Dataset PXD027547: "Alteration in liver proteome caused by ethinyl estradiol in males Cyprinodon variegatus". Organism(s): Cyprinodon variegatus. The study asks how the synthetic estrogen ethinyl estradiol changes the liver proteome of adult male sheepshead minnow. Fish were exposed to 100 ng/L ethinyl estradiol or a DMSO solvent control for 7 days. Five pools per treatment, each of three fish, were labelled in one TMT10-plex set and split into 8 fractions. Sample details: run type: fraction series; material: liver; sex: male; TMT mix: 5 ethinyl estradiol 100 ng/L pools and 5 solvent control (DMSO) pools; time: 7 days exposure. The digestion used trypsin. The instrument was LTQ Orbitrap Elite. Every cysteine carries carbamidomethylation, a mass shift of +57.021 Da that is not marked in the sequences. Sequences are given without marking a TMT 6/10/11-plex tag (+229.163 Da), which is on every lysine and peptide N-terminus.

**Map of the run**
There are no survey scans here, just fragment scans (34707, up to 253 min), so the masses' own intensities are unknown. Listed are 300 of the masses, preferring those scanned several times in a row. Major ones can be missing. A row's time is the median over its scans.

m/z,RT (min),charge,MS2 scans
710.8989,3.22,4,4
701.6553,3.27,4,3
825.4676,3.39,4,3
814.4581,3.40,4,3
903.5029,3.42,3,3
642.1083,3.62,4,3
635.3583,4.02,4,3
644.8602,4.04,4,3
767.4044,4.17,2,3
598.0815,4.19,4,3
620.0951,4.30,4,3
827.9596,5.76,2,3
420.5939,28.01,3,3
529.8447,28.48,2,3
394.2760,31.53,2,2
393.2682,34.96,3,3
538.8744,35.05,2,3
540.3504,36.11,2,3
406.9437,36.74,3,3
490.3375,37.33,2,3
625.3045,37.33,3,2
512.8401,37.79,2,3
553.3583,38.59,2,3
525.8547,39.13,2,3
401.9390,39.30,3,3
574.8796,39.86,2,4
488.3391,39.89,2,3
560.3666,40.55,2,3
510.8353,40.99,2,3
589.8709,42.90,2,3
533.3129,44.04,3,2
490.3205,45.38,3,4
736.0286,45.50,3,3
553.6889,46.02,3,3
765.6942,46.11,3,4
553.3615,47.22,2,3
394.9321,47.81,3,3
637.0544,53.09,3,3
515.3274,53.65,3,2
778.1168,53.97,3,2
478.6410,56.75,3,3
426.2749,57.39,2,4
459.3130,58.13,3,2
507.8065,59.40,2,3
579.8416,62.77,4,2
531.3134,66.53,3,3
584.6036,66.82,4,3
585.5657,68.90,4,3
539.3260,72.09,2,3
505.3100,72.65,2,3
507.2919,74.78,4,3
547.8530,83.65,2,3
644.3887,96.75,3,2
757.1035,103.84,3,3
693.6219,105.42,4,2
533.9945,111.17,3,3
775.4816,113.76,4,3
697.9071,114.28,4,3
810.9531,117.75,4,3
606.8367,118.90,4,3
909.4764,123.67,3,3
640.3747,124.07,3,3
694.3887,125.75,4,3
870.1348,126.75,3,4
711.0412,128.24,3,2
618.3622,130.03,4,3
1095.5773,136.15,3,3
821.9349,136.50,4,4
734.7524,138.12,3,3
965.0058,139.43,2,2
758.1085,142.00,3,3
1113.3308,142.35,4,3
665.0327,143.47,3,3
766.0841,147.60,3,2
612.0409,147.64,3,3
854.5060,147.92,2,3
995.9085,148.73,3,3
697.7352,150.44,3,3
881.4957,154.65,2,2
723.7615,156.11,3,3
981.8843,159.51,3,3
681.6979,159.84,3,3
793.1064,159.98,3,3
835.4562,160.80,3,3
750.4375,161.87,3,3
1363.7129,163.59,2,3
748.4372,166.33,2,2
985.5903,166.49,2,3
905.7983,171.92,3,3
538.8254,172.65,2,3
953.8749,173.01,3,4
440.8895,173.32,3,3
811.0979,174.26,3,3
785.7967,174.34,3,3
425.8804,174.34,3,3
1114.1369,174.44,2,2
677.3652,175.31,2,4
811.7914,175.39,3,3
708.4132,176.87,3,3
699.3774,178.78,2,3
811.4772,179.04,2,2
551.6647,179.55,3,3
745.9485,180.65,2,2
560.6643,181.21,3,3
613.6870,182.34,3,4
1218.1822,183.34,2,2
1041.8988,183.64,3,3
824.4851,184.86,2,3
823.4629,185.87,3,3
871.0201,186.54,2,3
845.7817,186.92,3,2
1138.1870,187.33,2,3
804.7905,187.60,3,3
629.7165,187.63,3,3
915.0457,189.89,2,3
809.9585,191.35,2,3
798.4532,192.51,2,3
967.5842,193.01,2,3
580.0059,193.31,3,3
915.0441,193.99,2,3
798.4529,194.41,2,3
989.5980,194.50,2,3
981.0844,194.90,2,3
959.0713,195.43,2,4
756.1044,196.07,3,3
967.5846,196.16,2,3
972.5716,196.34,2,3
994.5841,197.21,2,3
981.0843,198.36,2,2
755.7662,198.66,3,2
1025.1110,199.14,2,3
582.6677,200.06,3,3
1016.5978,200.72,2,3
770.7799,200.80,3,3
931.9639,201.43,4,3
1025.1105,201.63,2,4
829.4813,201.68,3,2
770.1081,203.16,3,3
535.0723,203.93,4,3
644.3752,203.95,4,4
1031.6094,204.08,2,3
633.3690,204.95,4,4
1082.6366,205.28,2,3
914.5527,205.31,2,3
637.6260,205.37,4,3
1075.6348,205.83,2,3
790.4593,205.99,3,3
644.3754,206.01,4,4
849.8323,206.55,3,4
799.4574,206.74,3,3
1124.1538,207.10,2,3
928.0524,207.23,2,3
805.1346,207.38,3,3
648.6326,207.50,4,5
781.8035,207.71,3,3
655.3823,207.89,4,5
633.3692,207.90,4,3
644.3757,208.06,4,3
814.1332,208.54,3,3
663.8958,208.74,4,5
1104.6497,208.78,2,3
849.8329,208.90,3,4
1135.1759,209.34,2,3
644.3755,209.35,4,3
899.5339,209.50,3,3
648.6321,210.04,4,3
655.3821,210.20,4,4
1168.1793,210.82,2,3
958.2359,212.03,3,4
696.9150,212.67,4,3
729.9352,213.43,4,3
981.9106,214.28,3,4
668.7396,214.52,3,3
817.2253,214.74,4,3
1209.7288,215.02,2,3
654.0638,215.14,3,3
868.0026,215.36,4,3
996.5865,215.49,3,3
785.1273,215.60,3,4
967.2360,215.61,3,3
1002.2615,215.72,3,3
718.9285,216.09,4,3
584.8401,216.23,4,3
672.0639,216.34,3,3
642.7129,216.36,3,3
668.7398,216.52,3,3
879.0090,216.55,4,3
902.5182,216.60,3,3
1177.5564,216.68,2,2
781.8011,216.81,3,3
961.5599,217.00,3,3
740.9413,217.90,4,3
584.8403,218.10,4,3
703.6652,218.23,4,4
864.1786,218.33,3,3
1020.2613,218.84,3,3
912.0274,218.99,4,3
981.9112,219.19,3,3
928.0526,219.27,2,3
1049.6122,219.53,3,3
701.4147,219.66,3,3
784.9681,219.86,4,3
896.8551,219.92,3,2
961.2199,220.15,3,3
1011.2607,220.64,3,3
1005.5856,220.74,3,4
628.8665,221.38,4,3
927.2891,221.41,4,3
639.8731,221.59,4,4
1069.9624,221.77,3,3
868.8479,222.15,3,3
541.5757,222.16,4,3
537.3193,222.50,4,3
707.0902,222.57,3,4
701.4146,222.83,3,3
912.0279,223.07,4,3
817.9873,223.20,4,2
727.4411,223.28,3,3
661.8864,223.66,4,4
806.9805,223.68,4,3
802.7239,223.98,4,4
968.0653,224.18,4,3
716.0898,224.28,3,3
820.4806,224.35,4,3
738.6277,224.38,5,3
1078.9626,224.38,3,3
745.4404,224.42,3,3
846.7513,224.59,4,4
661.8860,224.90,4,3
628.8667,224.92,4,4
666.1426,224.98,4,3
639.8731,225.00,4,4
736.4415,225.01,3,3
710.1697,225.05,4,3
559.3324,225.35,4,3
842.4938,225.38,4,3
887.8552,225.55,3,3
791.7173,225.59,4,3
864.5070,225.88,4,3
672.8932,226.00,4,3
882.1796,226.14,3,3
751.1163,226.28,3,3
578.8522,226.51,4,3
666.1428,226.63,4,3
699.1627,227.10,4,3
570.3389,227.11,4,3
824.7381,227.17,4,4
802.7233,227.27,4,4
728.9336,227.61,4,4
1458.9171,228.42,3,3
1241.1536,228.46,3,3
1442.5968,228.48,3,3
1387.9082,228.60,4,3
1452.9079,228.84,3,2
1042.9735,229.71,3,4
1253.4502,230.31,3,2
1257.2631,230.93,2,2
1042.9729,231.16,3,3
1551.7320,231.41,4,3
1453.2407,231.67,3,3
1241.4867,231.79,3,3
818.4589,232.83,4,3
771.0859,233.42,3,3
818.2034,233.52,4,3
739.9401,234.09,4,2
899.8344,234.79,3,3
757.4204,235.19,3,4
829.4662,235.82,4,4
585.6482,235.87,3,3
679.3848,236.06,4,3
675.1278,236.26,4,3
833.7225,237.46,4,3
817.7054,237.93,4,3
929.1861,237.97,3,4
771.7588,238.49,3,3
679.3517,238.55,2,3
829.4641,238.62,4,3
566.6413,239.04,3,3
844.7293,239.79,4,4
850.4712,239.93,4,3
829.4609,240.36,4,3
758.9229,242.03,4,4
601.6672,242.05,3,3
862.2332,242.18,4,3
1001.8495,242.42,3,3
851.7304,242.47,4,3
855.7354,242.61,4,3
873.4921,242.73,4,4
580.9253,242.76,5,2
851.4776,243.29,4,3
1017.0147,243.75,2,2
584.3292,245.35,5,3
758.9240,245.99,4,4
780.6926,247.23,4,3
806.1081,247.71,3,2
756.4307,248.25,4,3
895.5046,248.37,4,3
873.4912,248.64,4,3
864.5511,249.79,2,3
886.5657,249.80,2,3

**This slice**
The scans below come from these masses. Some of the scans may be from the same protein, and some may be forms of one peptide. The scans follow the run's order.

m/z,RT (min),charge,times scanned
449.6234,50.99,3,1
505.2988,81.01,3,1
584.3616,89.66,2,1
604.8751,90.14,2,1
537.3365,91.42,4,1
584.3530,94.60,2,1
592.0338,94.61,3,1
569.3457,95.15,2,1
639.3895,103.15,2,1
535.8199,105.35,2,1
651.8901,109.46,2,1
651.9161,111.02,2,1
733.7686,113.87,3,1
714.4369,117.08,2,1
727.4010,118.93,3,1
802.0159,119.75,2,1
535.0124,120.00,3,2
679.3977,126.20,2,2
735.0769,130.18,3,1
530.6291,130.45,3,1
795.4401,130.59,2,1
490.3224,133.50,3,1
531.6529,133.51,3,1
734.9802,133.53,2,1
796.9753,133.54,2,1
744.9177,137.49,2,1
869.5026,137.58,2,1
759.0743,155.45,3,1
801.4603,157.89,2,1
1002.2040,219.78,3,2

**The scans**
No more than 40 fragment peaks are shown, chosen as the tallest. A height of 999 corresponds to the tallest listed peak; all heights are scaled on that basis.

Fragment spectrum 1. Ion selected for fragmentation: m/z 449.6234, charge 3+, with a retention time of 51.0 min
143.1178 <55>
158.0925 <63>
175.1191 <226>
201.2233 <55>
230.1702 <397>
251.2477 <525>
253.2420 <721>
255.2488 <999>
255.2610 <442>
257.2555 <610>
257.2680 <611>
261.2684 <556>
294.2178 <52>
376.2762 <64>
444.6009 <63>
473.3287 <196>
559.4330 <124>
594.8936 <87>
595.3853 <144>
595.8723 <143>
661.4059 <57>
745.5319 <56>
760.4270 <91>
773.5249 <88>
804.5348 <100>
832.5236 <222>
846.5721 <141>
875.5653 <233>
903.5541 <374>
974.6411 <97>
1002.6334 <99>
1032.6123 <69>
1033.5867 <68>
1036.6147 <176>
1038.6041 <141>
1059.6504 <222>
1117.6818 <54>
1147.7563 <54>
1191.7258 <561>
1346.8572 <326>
Peptide call: KGSTAVGIR, confident, 99%
What each peak is: y1-NH3 (158.09); y1 (175.12); intact tag (230.17); b1++ (294.22); a1 (559.43); y8 (760.43); a4 (804.53); b4 (832.52); a5 (875.57); b5 (903.55); a6 (974.64); b6 (1002.63); b7 (1059.65)

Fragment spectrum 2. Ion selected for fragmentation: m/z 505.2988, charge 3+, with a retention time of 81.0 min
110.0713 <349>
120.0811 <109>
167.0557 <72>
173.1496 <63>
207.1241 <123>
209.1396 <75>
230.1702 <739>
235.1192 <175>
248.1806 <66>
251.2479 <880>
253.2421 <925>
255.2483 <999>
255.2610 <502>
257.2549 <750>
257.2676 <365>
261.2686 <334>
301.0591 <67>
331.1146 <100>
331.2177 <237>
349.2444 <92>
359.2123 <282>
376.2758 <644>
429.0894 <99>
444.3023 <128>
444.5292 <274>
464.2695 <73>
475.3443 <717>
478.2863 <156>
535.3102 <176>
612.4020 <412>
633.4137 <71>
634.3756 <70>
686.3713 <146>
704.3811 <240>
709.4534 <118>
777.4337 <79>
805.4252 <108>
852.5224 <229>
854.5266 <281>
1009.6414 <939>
Peptide call: EFPTTPHVK, confident, 99%
What each peak is: immonium H (110.07); immonium F (120.08); intact tag (230.17); a1 (331.22); b1 (359.21); y1 (376.28); y2 (475.34); a2 (478.29); y3 (612.40); b4-H2O (686.37); b4 (704.38); y4 (709.45); a5 (777.43); b5 (805.43)

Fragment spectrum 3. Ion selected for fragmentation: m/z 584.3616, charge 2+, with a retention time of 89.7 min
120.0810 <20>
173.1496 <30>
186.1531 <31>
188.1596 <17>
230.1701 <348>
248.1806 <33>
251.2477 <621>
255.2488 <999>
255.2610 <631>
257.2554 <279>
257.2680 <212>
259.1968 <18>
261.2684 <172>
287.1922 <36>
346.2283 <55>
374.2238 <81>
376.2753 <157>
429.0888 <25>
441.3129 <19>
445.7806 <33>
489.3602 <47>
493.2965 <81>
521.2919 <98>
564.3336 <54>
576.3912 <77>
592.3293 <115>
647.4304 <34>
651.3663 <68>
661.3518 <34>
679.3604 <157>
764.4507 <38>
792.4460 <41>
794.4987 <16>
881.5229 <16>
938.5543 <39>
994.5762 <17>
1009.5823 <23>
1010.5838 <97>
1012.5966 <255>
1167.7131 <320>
Peptide call: GSFASIK, confident, 99%
What each peak is: immonium F (120.08); intact tag (230.17); a1 (259.20); b1 (287.19); a2 (346.23); b2 (374.22); y1 (376.28); y2 (489.36); a3 (493.30); b3 (521.29); a4 (564.33); y3 (576.39); b4 (592.33); y4 (647.43); a5 (651.37); b5-H2O (661.35); b5 (679.36); a6 (764.45); b6 (792.45); y5 (794.50); y6 (881.52); p (1167.71)

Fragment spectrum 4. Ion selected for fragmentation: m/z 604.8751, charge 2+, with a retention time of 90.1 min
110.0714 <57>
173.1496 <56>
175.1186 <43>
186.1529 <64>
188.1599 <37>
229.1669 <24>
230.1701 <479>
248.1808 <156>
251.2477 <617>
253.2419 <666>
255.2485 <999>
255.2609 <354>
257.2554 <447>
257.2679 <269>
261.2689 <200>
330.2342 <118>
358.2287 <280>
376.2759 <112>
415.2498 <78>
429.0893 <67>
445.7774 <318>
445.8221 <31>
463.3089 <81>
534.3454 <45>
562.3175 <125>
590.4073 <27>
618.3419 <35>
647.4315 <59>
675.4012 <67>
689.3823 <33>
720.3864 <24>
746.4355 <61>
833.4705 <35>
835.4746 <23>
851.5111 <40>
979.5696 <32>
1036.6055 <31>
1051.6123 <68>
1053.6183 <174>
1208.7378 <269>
Peptide call: QGFLASK, confident, 99%
What each peak is: intact tag (230.17); a1 (330.23); b1 (358.23); y1 (376.28); b2 (415.25); y2 (463.31); y3 (534.35); b3 (562.32); y4 (647.43); b4 (675.40); b5 (746.44); b6 (833.47); y6 (851.51); p (1208.74)

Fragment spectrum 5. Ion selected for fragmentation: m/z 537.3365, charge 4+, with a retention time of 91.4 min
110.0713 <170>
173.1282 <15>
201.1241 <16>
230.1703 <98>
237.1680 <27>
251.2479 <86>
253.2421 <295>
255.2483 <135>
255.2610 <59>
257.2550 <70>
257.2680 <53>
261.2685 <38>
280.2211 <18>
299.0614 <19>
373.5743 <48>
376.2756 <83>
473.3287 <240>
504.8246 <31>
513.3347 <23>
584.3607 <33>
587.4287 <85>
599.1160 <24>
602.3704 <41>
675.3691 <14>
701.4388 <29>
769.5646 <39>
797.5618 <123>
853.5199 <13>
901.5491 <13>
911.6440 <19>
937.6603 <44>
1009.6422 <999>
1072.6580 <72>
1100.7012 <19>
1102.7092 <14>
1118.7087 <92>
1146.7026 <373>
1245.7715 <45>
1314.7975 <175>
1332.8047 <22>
Peptide call: KPLPDHVSIVEPK, confident, 99%
What each peak is: immonium H (110.07); internal SI-CO (173.13); internal SI (201.12); intact tag (230.17); y2++ (237.17); y1 (376.28); y2 (473.33); y3-H2O (584.36); b1 (587.43); y3 (602.37); y4 (701.44); a3 (769.56); b3 (797.56); y6 (901.55); b5 (1009.64); a6 (1118.71); b6 (1146.70); b7 (1245.77); b8-H2O (1314.80); b8 (1332.80)

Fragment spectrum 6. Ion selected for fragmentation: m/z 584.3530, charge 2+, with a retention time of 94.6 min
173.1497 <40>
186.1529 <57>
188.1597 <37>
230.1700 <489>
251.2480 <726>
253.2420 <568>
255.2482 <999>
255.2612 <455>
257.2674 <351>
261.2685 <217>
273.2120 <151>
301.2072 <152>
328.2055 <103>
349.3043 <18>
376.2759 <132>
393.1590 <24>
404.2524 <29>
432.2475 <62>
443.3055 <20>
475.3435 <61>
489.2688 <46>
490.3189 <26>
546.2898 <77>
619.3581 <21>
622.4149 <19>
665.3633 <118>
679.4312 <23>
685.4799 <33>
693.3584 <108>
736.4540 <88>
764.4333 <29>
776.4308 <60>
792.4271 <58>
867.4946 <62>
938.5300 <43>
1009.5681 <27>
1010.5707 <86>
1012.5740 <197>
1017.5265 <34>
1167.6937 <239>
Peptide call: AMGGFVK, confident, 99%
What each peak is: intact tag (230.17); a1 (273.21); b1 (301.21); y1 (376.28); a2 (404.25); b2 (432.25); y2 (475.34); b3 (489.27); b4 (546.29); y3 (622.41); a5 (665.36); y4 (679.43); b5 (693.36); y5 (736.45); a6 (764.43); b6 (792.43); y6 (867.49); p (1167.69)

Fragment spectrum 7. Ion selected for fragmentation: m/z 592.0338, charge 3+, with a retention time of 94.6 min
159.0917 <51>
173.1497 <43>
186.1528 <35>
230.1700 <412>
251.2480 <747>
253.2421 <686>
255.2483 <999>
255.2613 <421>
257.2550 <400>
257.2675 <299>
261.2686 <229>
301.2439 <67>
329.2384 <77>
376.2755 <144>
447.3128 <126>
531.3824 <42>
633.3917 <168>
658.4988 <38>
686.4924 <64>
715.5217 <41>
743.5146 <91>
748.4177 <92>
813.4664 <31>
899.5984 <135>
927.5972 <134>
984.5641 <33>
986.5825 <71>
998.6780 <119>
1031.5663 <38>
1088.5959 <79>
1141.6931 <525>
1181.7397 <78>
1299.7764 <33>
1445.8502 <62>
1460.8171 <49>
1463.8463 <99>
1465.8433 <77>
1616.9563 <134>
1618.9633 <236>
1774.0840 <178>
Peptide call: VKGPSVDWAK, confident, 99%
What each peak is: immonium W (159.09); intact tag (230.17); a1 (301.24); b1 (329.24); y1 (376.28); y2 (447.31); y3 (633.39); a2 (658.50); b2 (686.49); a3 (715.52); b3 (743.51); y4 (748.42); b5 (927.60); y7 (1031.57); y8 (1088.60); b7 (1141.69); y9 (1445.85); p (1774.08)

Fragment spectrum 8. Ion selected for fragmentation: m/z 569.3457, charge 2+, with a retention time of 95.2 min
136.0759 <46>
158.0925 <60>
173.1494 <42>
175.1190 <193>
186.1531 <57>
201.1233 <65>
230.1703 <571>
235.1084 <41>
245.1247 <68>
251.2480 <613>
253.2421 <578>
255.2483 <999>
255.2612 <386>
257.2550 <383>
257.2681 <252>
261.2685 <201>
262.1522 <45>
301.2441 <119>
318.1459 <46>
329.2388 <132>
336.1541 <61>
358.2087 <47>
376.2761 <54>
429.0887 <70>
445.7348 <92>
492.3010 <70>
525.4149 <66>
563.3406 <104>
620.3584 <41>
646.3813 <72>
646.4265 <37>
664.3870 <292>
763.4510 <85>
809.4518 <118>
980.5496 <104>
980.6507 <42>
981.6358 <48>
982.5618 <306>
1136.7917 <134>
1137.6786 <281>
Peptide call: VYATVLSR, confident, 99%
What each peak is: immonium Y (136.08); y1-NH3 (158.09); y1 (175.12); intact tag (230.17); y2-NH3 (245.12); y2 (262.15); a1 (301.24); internal YAT-H2O (318.15); b1 (329.24); internal YAT (336.15); y3-NH3 (358.21); b2 (492.30); b3 (563.34); y6 (646.38); b4 (664.39); b5 (763.45); y7 (809.45); p (1137.68)

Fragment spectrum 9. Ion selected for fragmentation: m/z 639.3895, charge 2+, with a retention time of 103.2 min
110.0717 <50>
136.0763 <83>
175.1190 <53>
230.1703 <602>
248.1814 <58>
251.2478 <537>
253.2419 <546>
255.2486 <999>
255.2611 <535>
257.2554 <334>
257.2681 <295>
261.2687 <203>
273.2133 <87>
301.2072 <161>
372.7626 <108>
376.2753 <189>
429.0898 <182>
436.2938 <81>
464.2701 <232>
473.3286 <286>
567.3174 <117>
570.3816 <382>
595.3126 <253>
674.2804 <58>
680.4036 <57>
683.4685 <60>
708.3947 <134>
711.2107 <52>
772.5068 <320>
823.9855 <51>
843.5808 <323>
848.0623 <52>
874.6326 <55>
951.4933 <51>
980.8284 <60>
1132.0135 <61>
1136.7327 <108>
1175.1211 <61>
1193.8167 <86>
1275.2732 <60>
Peptide call: AYMLPPK, fairly confident, 90%
What each peak is: immonium Y (136.08); intact tag (230.17); a1 (273.21); b1 (301.21); y1 (376.28); b2 (464.27); y2 (473.33); a3 (567.32); y3 (570.38); b3 (595.31); a4 (680.40); y4 (683.47); b4 (708.39)

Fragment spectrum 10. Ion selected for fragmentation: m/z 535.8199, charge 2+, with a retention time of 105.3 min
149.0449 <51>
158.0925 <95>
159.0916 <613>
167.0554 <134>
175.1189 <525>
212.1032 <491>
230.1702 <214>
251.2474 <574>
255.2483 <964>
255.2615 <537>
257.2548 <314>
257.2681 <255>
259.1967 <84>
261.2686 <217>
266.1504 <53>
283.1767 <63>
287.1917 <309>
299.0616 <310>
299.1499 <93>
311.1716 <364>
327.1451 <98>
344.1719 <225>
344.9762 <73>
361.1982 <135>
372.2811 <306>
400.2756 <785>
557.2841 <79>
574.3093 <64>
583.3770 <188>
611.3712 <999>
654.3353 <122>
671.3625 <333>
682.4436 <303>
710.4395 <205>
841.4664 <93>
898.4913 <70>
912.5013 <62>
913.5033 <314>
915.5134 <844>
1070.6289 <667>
Peptide call: GLPNVWR, confident, 99%
What each peak is: y1-NH3 (158.09); immonium W (159.09); y1 (175.12); intact tag (230.17); a1 (259.20); b1 (287.19); internal PNV (311.17); y2-NH3 (344.17); y2 (361.20); a2 (372.28); b2 (400.28); y4-NH3 (557.28); y4 (574.31); a4 (583.38); b4 (611.37); y5-NH3 (654.34); y5 (671.36); a5 (682.44); b5 (710.44); p (1070.63)

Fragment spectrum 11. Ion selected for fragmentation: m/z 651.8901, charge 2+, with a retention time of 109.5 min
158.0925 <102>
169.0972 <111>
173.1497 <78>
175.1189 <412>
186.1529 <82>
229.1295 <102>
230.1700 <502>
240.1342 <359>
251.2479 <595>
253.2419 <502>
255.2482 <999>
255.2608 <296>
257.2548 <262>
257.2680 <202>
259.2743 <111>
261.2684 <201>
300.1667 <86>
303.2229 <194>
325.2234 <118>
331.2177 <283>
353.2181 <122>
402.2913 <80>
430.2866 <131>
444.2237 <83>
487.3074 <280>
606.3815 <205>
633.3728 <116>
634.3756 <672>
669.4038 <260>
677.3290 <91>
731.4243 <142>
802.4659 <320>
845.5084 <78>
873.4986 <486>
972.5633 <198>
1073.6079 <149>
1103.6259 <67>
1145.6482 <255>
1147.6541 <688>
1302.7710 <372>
Peptide call: TVGFPAAIAAR, confident, 99%
What each peak is: y1-NH3 (158.09); y1 (175.12); y2-NH3 (229.13); intact tag (230.17); internal PAA (240.13); y3-NH3 (300.17); a1 (303.22); b1 (331.22); internal PAAI (353.22); a2 (402.29); b2 (430.29); b3 (487.31); a4 (606.38); b4 (634.38); y7 (669.40); b5 (731.42); b6 (802.47); a7 (845.51); b7 (873.50); y10 (972.56); p (1302.77)

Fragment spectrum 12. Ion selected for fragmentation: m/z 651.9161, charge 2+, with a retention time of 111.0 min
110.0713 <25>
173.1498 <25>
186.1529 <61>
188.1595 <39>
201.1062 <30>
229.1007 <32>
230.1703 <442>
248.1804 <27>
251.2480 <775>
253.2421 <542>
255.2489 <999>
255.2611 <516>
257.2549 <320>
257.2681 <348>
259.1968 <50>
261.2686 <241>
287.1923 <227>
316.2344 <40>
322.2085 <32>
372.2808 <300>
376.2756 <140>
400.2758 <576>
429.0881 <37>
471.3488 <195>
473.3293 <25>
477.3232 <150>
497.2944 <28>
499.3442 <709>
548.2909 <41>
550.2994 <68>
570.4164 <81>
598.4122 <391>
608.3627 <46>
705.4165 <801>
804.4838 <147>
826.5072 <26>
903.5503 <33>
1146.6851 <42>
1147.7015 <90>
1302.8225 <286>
Peptide call: GLVVPMTK, confident, 99%
What each peak is: internal PM-CO (201.11); internal PM (229.10); intact tag (230.17); a1 (259.20); b1 (287.19); a2 (372.28); y1 (376.28); b2 (400.28); a3 (471.35); y2 (477.32); b3 (499.34); a4 (570.42); b4 (598.41); y3 (608.36); y4 (705.42); y5 (804.48); b6 (826.51); y6 (903.55); p (1302.82)

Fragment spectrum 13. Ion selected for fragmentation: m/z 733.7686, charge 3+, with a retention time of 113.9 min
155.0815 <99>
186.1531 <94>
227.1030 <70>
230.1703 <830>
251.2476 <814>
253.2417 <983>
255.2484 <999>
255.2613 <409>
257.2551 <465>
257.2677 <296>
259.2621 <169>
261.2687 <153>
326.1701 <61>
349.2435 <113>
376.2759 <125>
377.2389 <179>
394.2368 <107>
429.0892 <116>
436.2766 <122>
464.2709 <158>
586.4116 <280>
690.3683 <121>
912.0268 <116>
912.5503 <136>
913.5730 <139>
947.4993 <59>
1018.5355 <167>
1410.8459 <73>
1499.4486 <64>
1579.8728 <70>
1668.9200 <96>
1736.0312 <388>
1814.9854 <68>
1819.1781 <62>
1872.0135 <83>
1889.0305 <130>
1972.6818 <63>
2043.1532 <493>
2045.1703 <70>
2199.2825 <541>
Peptide call: FSPEVSAAIRPQTPLK, confident, 99%
What each peak is: intact tag (230.17); a1 (349.24); y1 (376.28); b1 (377.24); a2 (436.28); b2 (464.27); y3 (586.41); b4 (690.37); y15++ (912.03); b7 (947.50); b8 (1018.54); y11 (1410.85); y14 (1736.03); p (2199.28)

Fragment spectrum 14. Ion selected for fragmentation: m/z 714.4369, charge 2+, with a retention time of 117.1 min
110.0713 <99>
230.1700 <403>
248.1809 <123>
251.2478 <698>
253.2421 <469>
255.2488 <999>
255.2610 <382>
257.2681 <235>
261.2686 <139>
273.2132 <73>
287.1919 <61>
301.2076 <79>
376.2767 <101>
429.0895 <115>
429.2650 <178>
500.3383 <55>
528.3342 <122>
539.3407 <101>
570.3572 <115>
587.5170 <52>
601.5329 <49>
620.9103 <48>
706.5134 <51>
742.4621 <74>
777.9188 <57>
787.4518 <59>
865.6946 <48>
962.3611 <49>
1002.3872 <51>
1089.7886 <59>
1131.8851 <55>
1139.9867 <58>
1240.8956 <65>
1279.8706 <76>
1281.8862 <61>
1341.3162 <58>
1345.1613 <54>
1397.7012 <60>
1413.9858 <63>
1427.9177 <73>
Peptide call: AQVITFYK, fairly confident, 90%
What each peak is: intact tag (230.17); a1 (273.21); b1 (301.21); y1 (376.28); b2 (429.27); a3 (500.34); b3 (528.33); y2 (539.34); b5 (742.46); y4 (787.45)

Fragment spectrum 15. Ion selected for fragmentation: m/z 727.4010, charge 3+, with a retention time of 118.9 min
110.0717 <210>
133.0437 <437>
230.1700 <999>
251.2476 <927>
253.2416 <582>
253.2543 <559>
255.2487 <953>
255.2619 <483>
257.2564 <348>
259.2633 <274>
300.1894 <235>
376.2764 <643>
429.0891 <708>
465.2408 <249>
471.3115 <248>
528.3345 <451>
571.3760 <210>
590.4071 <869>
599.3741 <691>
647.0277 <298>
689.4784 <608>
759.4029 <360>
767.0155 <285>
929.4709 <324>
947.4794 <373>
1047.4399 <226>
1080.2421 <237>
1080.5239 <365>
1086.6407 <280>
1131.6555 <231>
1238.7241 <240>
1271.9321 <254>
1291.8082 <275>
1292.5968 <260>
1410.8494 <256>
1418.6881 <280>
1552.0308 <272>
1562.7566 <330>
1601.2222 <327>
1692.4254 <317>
Peptide call: LQGACTSCPSSIVTLK, confident, 99%
What each peak is: immonium C(cam) (133.04); intact tag (230.17); internal SIV (300.19); y1 (376.28); b2 (471.31); b3 (528.33); a4 (571.38); y3 (590.41); b4 (599.37); y4 (689.48); b5 (759.40); b7-H2O (929.47); b7 (947.48)

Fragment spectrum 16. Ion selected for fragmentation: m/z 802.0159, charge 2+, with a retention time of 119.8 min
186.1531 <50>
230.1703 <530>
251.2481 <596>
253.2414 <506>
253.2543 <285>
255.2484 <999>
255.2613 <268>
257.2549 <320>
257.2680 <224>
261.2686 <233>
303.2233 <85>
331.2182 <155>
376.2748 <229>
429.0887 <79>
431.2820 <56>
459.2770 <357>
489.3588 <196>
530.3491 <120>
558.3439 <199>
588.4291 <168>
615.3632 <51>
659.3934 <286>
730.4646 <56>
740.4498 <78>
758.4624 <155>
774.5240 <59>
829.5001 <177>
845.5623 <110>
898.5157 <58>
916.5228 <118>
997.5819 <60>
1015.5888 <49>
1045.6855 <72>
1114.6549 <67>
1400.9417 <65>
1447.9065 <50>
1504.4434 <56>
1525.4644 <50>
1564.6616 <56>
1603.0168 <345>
Peptide call: TQVTVASVVLK, confident, 99%
What each peak is: intact tag (230.17); a1 (303.22); b1 (331.22); y1 (376.27); a2 (431.28); b2 (459.28); y2 (489.36); a3 (530.35); b3 (558.34); y3 (588.43); b4 (659.39); a5 (730.46); b5-H2O (740.45); b5 (758.46); y5 (774.52); b6 (829.50); y6 (845.56); b7-H2O (898.52); b7 (916.52); b8-H2O (997.58); b8 (1015.59); y8 (1045.69); b9 (1114.65); p (1603.02)

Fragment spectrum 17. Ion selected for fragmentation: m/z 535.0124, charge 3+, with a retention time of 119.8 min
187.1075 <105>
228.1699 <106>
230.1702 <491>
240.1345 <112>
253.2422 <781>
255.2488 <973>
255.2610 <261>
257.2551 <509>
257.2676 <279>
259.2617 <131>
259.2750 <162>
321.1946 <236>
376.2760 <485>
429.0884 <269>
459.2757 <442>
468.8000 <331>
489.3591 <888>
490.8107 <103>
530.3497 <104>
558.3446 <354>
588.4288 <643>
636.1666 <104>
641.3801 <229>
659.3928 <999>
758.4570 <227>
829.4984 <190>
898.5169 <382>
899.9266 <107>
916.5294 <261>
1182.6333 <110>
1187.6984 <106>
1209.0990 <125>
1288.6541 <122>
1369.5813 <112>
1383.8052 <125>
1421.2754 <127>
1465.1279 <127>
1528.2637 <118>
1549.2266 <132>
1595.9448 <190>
The same neutral mass as scan 16, in a different charge state and at about the same time. Shared peaks include that scan's b3, b4, b5, b6, b7, y1, y2 and y3.
Peptide call: TQVTVASVVLK, confident, 99%
What each peak is: internal SV (187.11); intact tag (230.17); y1 (376.28); b2 (459.28); y2 (489.36); a3 (530.35); b3 (558.34); y3 (588.43); b4-H2O (641.38); b4 (659.39); b5 (758.46); b6 (829.50); b7-H2O (898.52); b7 (916.53)

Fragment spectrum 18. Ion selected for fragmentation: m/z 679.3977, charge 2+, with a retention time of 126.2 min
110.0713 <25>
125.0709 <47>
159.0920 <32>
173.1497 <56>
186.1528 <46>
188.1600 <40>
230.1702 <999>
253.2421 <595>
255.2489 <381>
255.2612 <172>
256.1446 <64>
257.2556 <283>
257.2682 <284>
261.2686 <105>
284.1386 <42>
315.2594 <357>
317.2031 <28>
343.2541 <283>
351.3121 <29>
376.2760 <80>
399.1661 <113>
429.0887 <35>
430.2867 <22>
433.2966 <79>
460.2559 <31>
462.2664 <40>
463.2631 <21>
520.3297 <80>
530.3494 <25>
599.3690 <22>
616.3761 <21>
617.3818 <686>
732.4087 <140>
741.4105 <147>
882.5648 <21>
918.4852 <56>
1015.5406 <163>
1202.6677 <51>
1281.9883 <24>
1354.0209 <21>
Peptide call: LPWDPSGK, confident, 99%
What each peak is: immonium W (159.09); intact tag (230.17); a1 (315.26); b1 (343.25); y1 (376.28); internal PWD (399.17); y2 (433.30); y3 (520.33); y4-H2O (599.37); y4 (617.38); y5 (732.41); b4 (741.41); y6 (918.49); y7 (1015.54)

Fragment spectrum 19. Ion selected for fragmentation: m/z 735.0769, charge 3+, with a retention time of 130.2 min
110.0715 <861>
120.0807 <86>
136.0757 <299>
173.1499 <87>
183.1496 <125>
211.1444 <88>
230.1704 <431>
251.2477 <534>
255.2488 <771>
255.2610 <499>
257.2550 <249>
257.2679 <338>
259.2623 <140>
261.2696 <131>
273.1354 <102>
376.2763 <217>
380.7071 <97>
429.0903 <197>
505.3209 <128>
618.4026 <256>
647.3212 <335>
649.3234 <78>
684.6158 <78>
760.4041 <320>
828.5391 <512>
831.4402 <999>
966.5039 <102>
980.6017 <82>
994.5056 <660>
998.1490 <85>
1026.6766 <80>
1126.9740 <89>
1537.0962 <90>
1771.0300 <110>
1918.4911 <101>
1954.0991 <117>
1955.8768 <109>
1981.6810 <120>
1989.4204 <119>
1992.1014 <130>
Peptide call: GGSSEIAYHMIPIIEK, confident, 99%
What each peak is: immonium H (110.07); immonium Y (136.08); internal IP-CO (183.15); internal IP (211.14); intact tag (230.17); y1 (376.28); y2 (505.32); y3 (618.40); b5 (647.32); b6 (760.40); y5 (828.54); b7 (831.44); a8 (966.50); b8 (994.51)

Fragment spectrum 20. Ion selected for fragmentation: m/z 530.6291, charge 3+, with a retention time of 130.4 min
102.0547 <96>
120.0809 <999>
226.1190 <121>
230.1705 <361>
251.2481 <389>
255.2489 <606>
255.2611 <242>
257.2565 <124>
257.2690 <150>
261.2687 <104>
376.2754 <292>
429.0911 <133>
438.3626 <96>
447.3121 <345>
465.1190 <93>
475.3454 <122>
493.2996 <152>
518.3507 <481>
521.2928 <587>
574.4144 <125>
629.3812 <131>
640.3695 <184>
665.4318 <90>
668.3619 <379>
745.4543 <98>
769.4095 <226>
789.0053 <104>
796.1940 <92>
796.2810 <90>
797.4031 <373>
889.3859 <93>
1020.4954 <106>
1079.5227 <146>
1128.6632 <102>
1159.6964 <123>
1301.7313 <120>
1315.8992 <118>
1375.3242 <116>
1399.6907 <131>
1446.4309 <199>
Peptide call: SGFFEFQAAK, confident, 99%
What each peak is: immonium E (102.05); immonium F (120.08); intact tag (230.17); y1 (376.28); y2 (447.31); a3 (493.30); y3 (518.35); b3 (521.29); y4-NH3 (629.38); a4 (640.37); b4 (668.36); a5 (769.41); b5 (797.40)

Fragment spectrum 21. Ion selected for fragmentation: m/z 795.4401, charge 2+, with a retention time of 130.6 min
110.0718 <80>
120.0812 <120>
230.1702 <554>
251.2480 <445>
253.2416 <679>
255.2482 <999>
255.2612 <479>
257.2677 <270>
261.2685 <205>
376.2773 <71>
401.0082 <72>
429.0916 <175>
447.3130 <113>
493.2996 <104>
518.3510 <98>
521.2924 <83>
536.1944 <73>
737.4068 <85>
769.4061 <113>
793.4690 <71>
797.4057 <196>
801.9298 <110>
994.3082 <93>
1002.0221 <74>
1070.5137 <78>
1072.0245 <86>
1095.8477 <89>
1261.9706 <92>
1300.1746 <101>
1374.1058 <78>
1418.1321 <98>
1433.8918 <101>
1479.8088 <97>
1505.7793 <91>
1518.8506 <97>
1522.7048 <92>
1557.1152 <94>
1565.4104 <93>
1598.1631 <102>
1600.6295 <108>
Same neutral mass as scan 20, in a different charge state and at about the same time. The peaks in common include that scan's b3, b5, y1, y2 and y3.
Peptide call: SGFFEFQAAK, fairly confident, 90%
What each peak is: immonium F (120.08); intact tag (230.17); y1 (376.28); y2 (447.31); a3 (493.30); y3 (518.35); b3 (521.29); a5 (769.41); b5 (797.41)

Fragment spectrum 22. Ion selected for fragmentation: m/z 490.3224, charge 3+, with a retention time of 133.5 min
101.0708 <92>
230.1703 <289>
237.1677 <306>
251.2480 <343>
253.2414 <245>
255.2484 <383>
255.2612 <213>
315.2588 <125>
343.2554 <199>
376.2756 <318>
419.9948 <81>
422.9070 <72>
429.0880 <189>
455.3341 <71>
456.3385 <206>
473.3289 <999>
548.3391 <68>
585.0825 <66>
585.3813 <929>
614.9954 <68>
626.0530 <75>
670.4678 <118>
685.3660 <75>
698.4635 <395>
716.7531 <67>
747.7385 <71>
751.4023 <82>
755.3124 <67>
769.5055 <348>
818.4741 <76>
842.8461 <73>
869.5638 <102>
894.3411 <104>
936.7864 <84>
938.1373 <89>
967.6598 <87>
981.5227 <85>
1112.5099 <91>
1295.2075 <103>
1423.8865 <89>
Peptide call: LLEIAQVPK, confident, 99%
What each peak is: immonium Q (101.07); intact tag (230.17); y2++ (237.17); a1 (315.26); b1 (343.26); y1 (376.28); b2 (456.34); y2 (473.33); b3 (585.38); a4 (670.47); b4 (698.46); b5 (769.51)

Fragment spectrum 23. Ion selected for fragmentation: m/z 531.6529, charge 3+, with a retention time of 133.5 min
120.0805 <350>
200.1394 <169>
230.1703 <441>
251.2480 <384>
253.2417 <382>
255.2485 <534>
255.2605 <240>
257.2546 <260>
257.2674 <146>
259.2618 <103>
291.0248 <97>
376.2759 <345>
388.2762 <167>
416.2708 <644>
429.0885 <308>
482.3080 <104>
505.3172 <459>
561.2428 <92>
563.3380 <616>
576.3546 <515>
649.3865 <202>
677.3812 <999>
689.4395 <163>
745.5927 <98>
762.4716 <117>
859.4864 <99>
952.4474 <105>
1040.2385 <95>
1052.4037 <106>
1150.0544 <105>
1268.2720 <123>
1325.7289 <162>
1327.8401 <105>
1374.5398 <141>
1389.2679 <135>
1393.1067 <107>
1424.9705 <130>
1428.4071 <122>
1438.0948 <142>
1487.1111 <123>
Peptide call: SVFNINLAEK, confident, 99%
What each peak is: immonium F (120.08); intact tag (230.17); y1 (376.28); a2 (388.28); b2 (416.27); y2 (505.32); b3 (563.34); y3 (576.35); a4 (649.39); b4 (677.38); y4 (689.44)

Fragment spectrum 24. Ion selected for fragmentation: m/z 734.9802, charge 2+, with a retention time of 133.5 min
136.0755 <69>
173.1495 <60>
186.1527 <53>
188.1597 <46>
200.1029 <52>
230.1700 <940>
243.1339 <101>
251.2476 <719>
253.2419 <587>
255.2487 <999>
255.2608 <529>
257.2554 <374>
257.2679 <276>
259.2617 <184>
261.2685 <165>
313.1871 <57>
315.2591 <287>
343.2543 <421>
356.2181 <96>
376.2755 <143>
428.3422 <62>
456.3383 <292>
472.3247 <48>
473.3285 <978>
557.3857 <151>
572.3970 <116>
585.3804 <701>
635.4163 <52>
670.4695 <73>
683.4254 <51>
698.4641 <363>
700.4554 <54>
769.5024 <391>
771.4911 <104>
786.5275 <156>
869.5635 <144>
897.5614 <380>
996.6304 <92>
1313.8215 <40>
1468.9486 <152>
The same neutral mass as scan 22, at another charge and at about the same time. The peaks in common include scan 22's b1, b2, b3, b4, b5, y1 and y2.
Peptide call: LLEIAQVPK, confident, 99%
What each peak is: internal AQ (200.10); intact tag (230.17); internal LE (243.13); internal IAQ (313.19); a1 (315.26); b1 (343.25); internal LEI (356.22); y1 (376.28); a2 (428.34); b2 (456.34); y2 (473.33); a3 (557.39); y3 (572.40); b3 (585.38); a4 (670.47); y4-NH3 (683.43); b4 (698.46); y4 (700.46); b5 (769.50); y5 (771.49); a6 (869.56); b6 (897.56); b7 (996.63); p (1468.95)

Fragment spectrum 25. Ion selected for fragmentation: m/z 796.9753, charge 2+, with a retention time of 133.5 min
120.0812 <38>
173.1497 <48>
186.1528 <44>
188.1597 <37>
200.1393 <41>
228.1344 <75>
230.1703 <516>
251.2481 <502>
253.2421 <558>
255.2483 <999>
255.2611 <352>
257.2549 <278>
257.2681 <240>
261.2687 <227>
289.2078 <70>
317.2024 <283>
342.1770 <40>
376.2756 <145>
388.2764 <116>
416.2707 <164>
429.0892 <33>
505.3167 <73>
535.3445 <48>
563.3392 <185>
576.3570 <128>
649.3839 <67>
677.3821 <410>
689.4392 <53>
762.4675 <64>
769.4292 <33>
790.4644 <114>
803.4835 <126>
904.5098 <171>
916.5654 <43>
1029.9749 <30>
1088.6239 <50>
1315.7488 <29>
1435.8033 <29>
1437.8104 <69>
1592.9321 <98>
Same neutral mass as scan 23, in a different charge state and at about the same time. Recurring here: scan 23's b2, b3, b4, y1, y2, y3 and y4.
Peptide call: SVFNINLAEK, confident, 99%
What each peak is: immonium F (120.08); intact tag (230.17); a1 (289.21); b1 (317.20); internal NIN (342.18); y1 (376.28); a2 (388.28); b2 (416.27); y2 (505.32); a3 (535.34); b3 (563.34); y3 (576.36); a4 (649.38); b4 (677.38); y4 (689.44); a5 (762.47); b5 (790.46); y5 (803.48); b6 (904.51); y6 (916.57); b8 (1088.62); p (1592.93)

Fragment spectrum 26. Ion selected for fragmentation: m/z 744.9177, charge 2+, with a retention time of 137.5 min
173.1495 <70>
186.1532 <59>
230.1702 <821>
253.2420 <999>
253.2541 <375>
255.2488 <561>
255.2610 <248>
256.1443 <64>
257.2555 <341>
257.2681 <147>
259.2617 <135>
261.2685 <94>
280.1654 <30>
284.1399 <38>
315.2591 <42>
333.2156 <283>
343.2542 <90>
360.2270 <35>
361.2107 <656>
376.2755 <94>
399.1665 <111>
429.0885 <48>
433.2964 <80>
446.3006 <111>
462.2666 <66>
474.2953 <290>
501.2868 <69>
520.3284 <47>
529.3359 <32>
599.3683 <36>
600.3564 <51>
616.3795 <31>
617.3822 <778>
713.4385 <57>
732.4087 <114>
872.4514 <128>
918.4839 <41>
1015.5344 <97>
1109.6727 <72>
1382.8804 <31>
Compared with scan 18, the neutral mass is about 131.04 Da heavier. Shared peaks include scan 18's y1, y2, y3, y4, y5, y6 and y7. Shifted by that mass: that scan's b1 to 474.30 (b2 here), b4 to 872.45 (b5 here).
Peptide call: MLPWDPSGK, confident, 99%
What each peak is: intact tag (230.17); a1 (333.22); b1 (361.21); y1 (376.28); internal PWD (399.17); y2 (433.30); a2 (446.30); b2 (474.30); y3 (520.33); y4-H2O (599.37); y4-NH3 (600.36); y4 (617.38); y5 (732.41); b5 (872.45); y6 (918.48); y7 (1015.53)

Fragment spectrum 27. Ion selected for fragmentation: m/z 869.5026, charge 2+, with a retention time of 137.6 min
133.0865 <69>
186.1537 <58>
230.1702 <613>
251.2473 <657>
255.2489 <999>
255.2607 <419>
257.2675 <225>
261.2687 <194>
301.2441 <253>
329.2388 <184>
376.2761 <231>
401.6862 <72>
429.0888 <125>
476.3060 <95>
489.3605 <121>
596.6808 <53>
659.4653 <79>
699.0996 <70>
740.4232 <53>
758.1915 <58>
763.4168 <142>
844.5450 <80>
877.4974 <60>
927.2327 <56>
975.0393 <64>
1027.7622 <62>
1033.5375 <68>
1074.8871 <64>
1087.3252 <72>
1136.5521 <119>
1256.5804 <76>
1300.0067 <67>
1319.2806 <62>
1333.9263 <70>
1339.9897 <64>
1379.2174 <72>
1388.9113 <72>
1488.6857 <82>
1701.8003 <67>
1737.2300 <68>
Peptide call: VFASEMNAGILK, confident, 99%
What each peak is: intact tag (230.17); a1 (301.24); b1 (329.24); y1 (376.28); b2 (476.31); y2 (489.36); y4 (659.47); b5 (763.42); y6 (844.55); b9 (1136.55)

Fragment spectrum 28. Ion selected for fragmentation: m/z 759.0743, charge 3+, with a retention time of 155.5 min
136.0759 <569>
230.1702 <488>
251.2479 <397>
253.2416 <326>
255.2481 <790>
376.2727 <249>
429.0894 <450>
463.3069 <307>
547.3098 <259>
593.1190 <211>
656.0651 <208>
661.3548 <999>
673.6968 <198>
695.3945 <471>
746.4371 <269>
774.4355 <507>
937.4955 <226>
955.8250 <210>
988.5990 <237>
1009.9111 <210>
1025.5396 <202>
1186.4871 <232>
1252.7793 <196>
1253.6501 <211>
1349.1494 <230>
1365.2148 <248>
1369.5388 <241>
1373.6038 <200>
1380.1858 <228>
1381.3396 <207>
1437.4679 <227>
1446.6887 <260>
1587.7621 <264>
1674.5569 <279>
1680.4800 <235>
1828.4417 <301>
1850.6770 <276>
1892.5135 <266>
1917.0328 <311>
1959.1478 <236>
Peptide call: VMSNLYSLDAGSLTMSK, fairly confident, 90%
What each peak is: immonium Y (136.08); intact tag (230.17); y1 (376.27); y2 (463.31); b3 (547.31); b4 (661.35); y4 (695.39); a5 (746.44); b5 (774.44); b6 (937.50)

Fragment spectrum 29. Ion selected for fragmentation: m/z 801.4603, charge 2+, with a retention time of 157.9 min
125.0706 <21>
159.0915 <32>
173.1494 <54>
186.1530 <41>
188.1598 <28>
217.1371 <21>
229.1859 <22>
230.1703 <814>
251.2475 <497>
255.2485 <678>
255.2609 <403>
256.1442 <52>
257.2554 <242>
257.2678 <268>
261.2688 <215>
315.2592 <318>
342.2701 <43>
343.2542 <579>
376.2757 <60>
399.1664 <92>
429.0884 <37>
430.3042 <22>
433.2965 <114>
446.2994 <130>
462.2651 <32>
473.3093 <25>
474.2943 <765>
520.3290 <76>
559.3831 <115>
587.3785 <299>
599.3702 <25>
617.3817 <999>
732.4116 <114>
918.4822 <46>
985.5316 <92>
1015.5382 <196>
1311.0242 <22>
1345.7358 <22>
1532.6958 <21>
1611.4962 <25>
Compared with scan 26, this peptide measures about 113.09 Da heavier. Recurring here: scan 26's y1, y2, y3, y4, y5, y6 and y7. Moved by the same mass: that scan's b1 to 474.29 (b2 here), b2 to 587.38 (b3 here), b5 to 985.53 (b6 here).
Peptide call: IMLPWDPSGK, confident, 99%
What each peak is: immonium W (159.09); intact tag (230.17); a1 (315.26); b1 (343.25); y1 (376.28); internal PWD (399.17); y2 (433.30); a2 (446.30); b2 (474.29); y3 (520.33); a3 (559.38); b3 (587.38); y4-H2O (599.37); y4 (617.38); y5 (732.41); y6 (918.48); b6 (985.53); y7 (1015.54)

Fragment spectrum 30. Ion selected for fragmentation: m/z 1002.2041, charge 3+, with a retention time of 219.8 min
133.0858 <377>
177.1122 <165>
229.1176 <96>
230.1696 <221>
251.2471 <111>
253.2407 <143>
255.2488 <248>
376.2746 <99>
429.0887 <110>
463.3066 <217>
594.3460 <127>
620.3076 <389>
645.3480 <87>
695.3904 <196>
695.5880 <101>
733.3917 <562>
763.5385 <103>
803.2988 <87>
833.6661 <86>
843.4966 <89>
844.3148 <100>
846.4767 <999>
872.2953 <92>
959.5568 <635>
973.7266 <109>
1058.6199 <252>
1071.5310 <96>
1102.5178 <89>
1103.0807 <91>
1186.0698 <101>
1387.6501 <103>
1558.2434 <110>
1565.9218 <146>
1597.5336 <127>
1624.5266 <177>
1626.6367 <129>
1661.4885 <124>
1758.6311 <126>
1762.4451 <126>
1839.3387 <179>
Compared with scan 28, the neutral mass is about 729.39 Da heavier. Shared peaks include that scan's y1, y2 and y4.
Peptide call: TSSDLLLVMSNLYSLDAGSLTMSK, fairly confident, 90%
What each peak is: internal DL (229.12); intact tag (230.17); y1 (376.27); y2 (463.31); y3 (594.35); b4 (620.31); y4 (695.39); b5 (733.39); b6 (846.48); b7 (959.56); b8 (1058.62)

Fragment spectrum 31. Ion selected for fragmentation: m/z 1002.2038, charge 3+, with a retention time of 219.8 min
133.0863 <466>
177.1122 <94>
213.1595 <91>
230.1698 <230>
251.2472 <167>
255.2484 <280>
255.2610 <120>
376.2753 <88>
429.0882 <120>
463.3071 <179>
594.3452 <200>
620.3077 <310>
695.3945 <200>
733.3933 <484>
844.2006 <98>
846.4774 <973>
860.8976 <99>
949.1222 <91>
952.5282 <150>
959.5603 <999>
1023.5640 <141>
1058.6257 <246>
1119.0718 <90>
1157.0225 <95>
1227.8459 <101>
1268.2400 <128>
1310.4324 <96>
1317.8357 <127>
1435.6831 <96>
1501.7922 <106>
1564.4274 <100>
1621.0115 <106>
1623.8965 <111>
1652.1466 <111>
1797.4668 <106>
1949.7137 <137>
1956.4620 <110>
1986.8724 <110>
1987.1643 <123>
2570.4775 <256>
Same precursor as scan 30 and at about the same time. The peaks in common include that scan's b5, b6, b7, b8, y1, y2, y3 and y4.
Peptide call: TSSDLLLVMSNLYSLDAGSLTMSK, confident, 99%
What each peak is: internal LV (213.16); intact tag (230.17); y1 (376.28); y2 (463.31); y3 (594.35); b4 (620.31); y4 (695.39); b5 (733.39); b6 (846.48); y7 (952.53); b7 (959.56); y8 (1023.56); b8 (1058.63); y12 (1501.79)

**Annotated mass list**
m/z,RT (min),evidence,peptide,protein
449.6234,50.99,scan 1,KGSTAVGIR,Proteasome subunit alpha type (A0A3Q2DKQ1)
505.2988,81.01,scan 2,EFPTTPHVK,UTP--glucose-1-phosphate uridylyltransferase (A0A3Q2D5E9)
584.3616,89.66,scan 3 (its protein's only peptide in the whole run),GSFASIK,Galactocerebrosidase (A0A3Q2CBM6) (rests on one peptide)
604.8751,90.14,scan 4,QGFLASK,"All-trans-retinol 13,14-reductase (A0A3Q2CY84)"
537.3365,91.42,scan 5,KPLPDHVSIVEPK,DNA-(apurinic or apyrimidinic site) lyase (A0A3Q2DY75)
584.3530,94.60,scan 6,AMGGFVK,"Alpha-aminoadipic semialdehyde synthase, mitochondrial (A0A3Q2FFP1)"
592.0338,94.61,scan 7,VKGPSVDWAK,UTP--glucose-1-phosphate uridylyltransferase (A0A3Q2D5E9)
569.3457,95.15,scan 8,VYATVLSR,"Alpha-aminoadipic semialdehyde synthase, mitochondrial (A0A3Q2FFP1)"
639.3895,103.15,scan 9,AYMLPPK,"Leucine--tRNA ligase, cytoplasmic (A0A3Q2D199)"
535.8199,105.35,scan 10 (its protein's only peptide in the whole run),GLPNVWR,Cytochrome b-c1 complex subunit 8 (A0A3Q2ED52) (rests on one peptide)
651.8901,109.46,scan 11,TVGFPAAIAAR,"Alpha-aminoadipic semialdehyde synthase, mitochondrial (A0A3Q2FFP1)"
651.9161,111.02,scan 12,GLVVPMTK,"Alpha-aminoadipic semialdehyde synthase, mitochondrial (A0A3Q2FFP1)"
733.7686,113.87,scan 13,FSPEVSAAIRPQTPLK,"a variant or close relative of All-trans-retinol 13,14-reductase (A0A3Q2CY84)"
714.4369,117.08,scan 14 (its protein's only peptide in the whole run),AQVITFYK,A kinase (PRKA) anchor protein 1b (A0A3Q2CLT4) (rests on one peptide)
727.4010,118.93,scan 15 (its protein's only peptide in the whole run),LQGACTSCPSSIVTLK,"NFU1 iron-sulfur cluster scaffold homolog, mitochondrial (A0A3Q2CTK1) (rests on one peptide)"
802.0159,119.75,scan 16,TQVTVASVVLK,"Alpha-aminoadipic semialdehyde synthase, mitochondrial (A0A3Q2FFP1)"
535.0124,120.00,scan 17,TQVTVASVVLK,"Alpha-aminoadipic semialdehyde synthase, mitochondrial (A0A3Q2FFP1)"
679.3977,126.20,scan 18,LPWDPSGK,DNA-(apurinic or apyrimidinic site) lyase (A0A3Q2DY75)
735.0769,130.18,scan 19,GGSSEIAYHMIPIIEK,"All-trans-retinol 13,14-reductase (A0A3Q2CY84)"
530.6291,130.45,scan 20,SGFFEFQAAK,"Leucine--tRNA ligase, cytoplasmic (A0A3Q2D199)"
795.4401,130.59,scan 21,SGFFEFQAAK,"Leucine--tRNA ligase, cytoplasmic (A0A3Q2D199)"
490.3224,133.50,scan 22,LLEIAQVPK,UTP--glucose-1-phosphate uridylyltransferase (A0A3Q2D5E9)
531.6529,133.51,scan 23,SVFNINLAEK,"Leucine--tRNA ligase, cytoplasmic (A0A3Q2D199)"
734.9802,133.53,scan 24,LLEIAQVPK,UTP--glucose-1-phosphate uridylyltransferase (A0A3Q2D5E9)
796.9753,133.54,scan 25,SVFNINLAEK,"Leucine--tRNA ligase, cytoplasmic (A0A3Q2D199)"
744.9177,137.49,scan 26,MLPWDPSGK,DNA-(apurinic or apyrimidinic site) lyase (A0A3Q2DY75)
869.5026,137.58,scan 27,VFASEMNAGILK,"Leucine--tRNA ligase, cytoplasmic (A0A3Q2D199)"
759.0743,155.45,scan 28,VMSNLYSLDAGSLTMSK,UTP--glucose-1-phosphate uridylyltransferase (A0A3Q2D5E9)
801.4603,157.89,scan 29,IMLPWDPSGK,DNA-(apurinic or apyrimidinic site) lyase (A0A3Q2DY75)
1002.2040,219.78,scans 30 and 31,TSSDLLLVMSNLYSLDAGSLTMSK,UTP--glucose-1-phosphate uridylyltransferase (A0A3Q2D5E9)

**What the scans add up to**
- Scans 2, 7, 22, 24, 28, 30 and 31: 5 peptides of UTP--glucose-1-phosphate uridylyltransferase (A0A3Q2D5E9). These scans cover residues 64-73, 300-308, 393-416 and 419-427 of its 504 residues.
- Scans 4, 13 and 19: 3 peptides of All-trans-retinol 13,14-reductase (A0A3Q2CY84) or of its close relatives.
- Scans 5, 18, 26 and 29: 4 peptides of DNA-(apurinic or apyrimidinic site) lyase (A0A3Q2DY75). These scans cover residues 188-197 and 202-214 of its 245 residues.
- Scans 6, 8, 11, 12, 16 and 17: 5 peptides of Alpha-aminoadipic semialdehyde synthase, mitochondrial (A0A3Q2FFP1). These scans cover residues 210-217, 455-465, 684-690, 824-834 and 845-852 of its 877 residues.
- Scans 9, 20, 21, 23, 25 and 27: 4 peptides of Leucine--tRNA ligase, cytoplasmic (A0A3Q2D199). These scans cover residues 802-813, 829-838, 921-927 and 1151-1160 of its 1182 residues.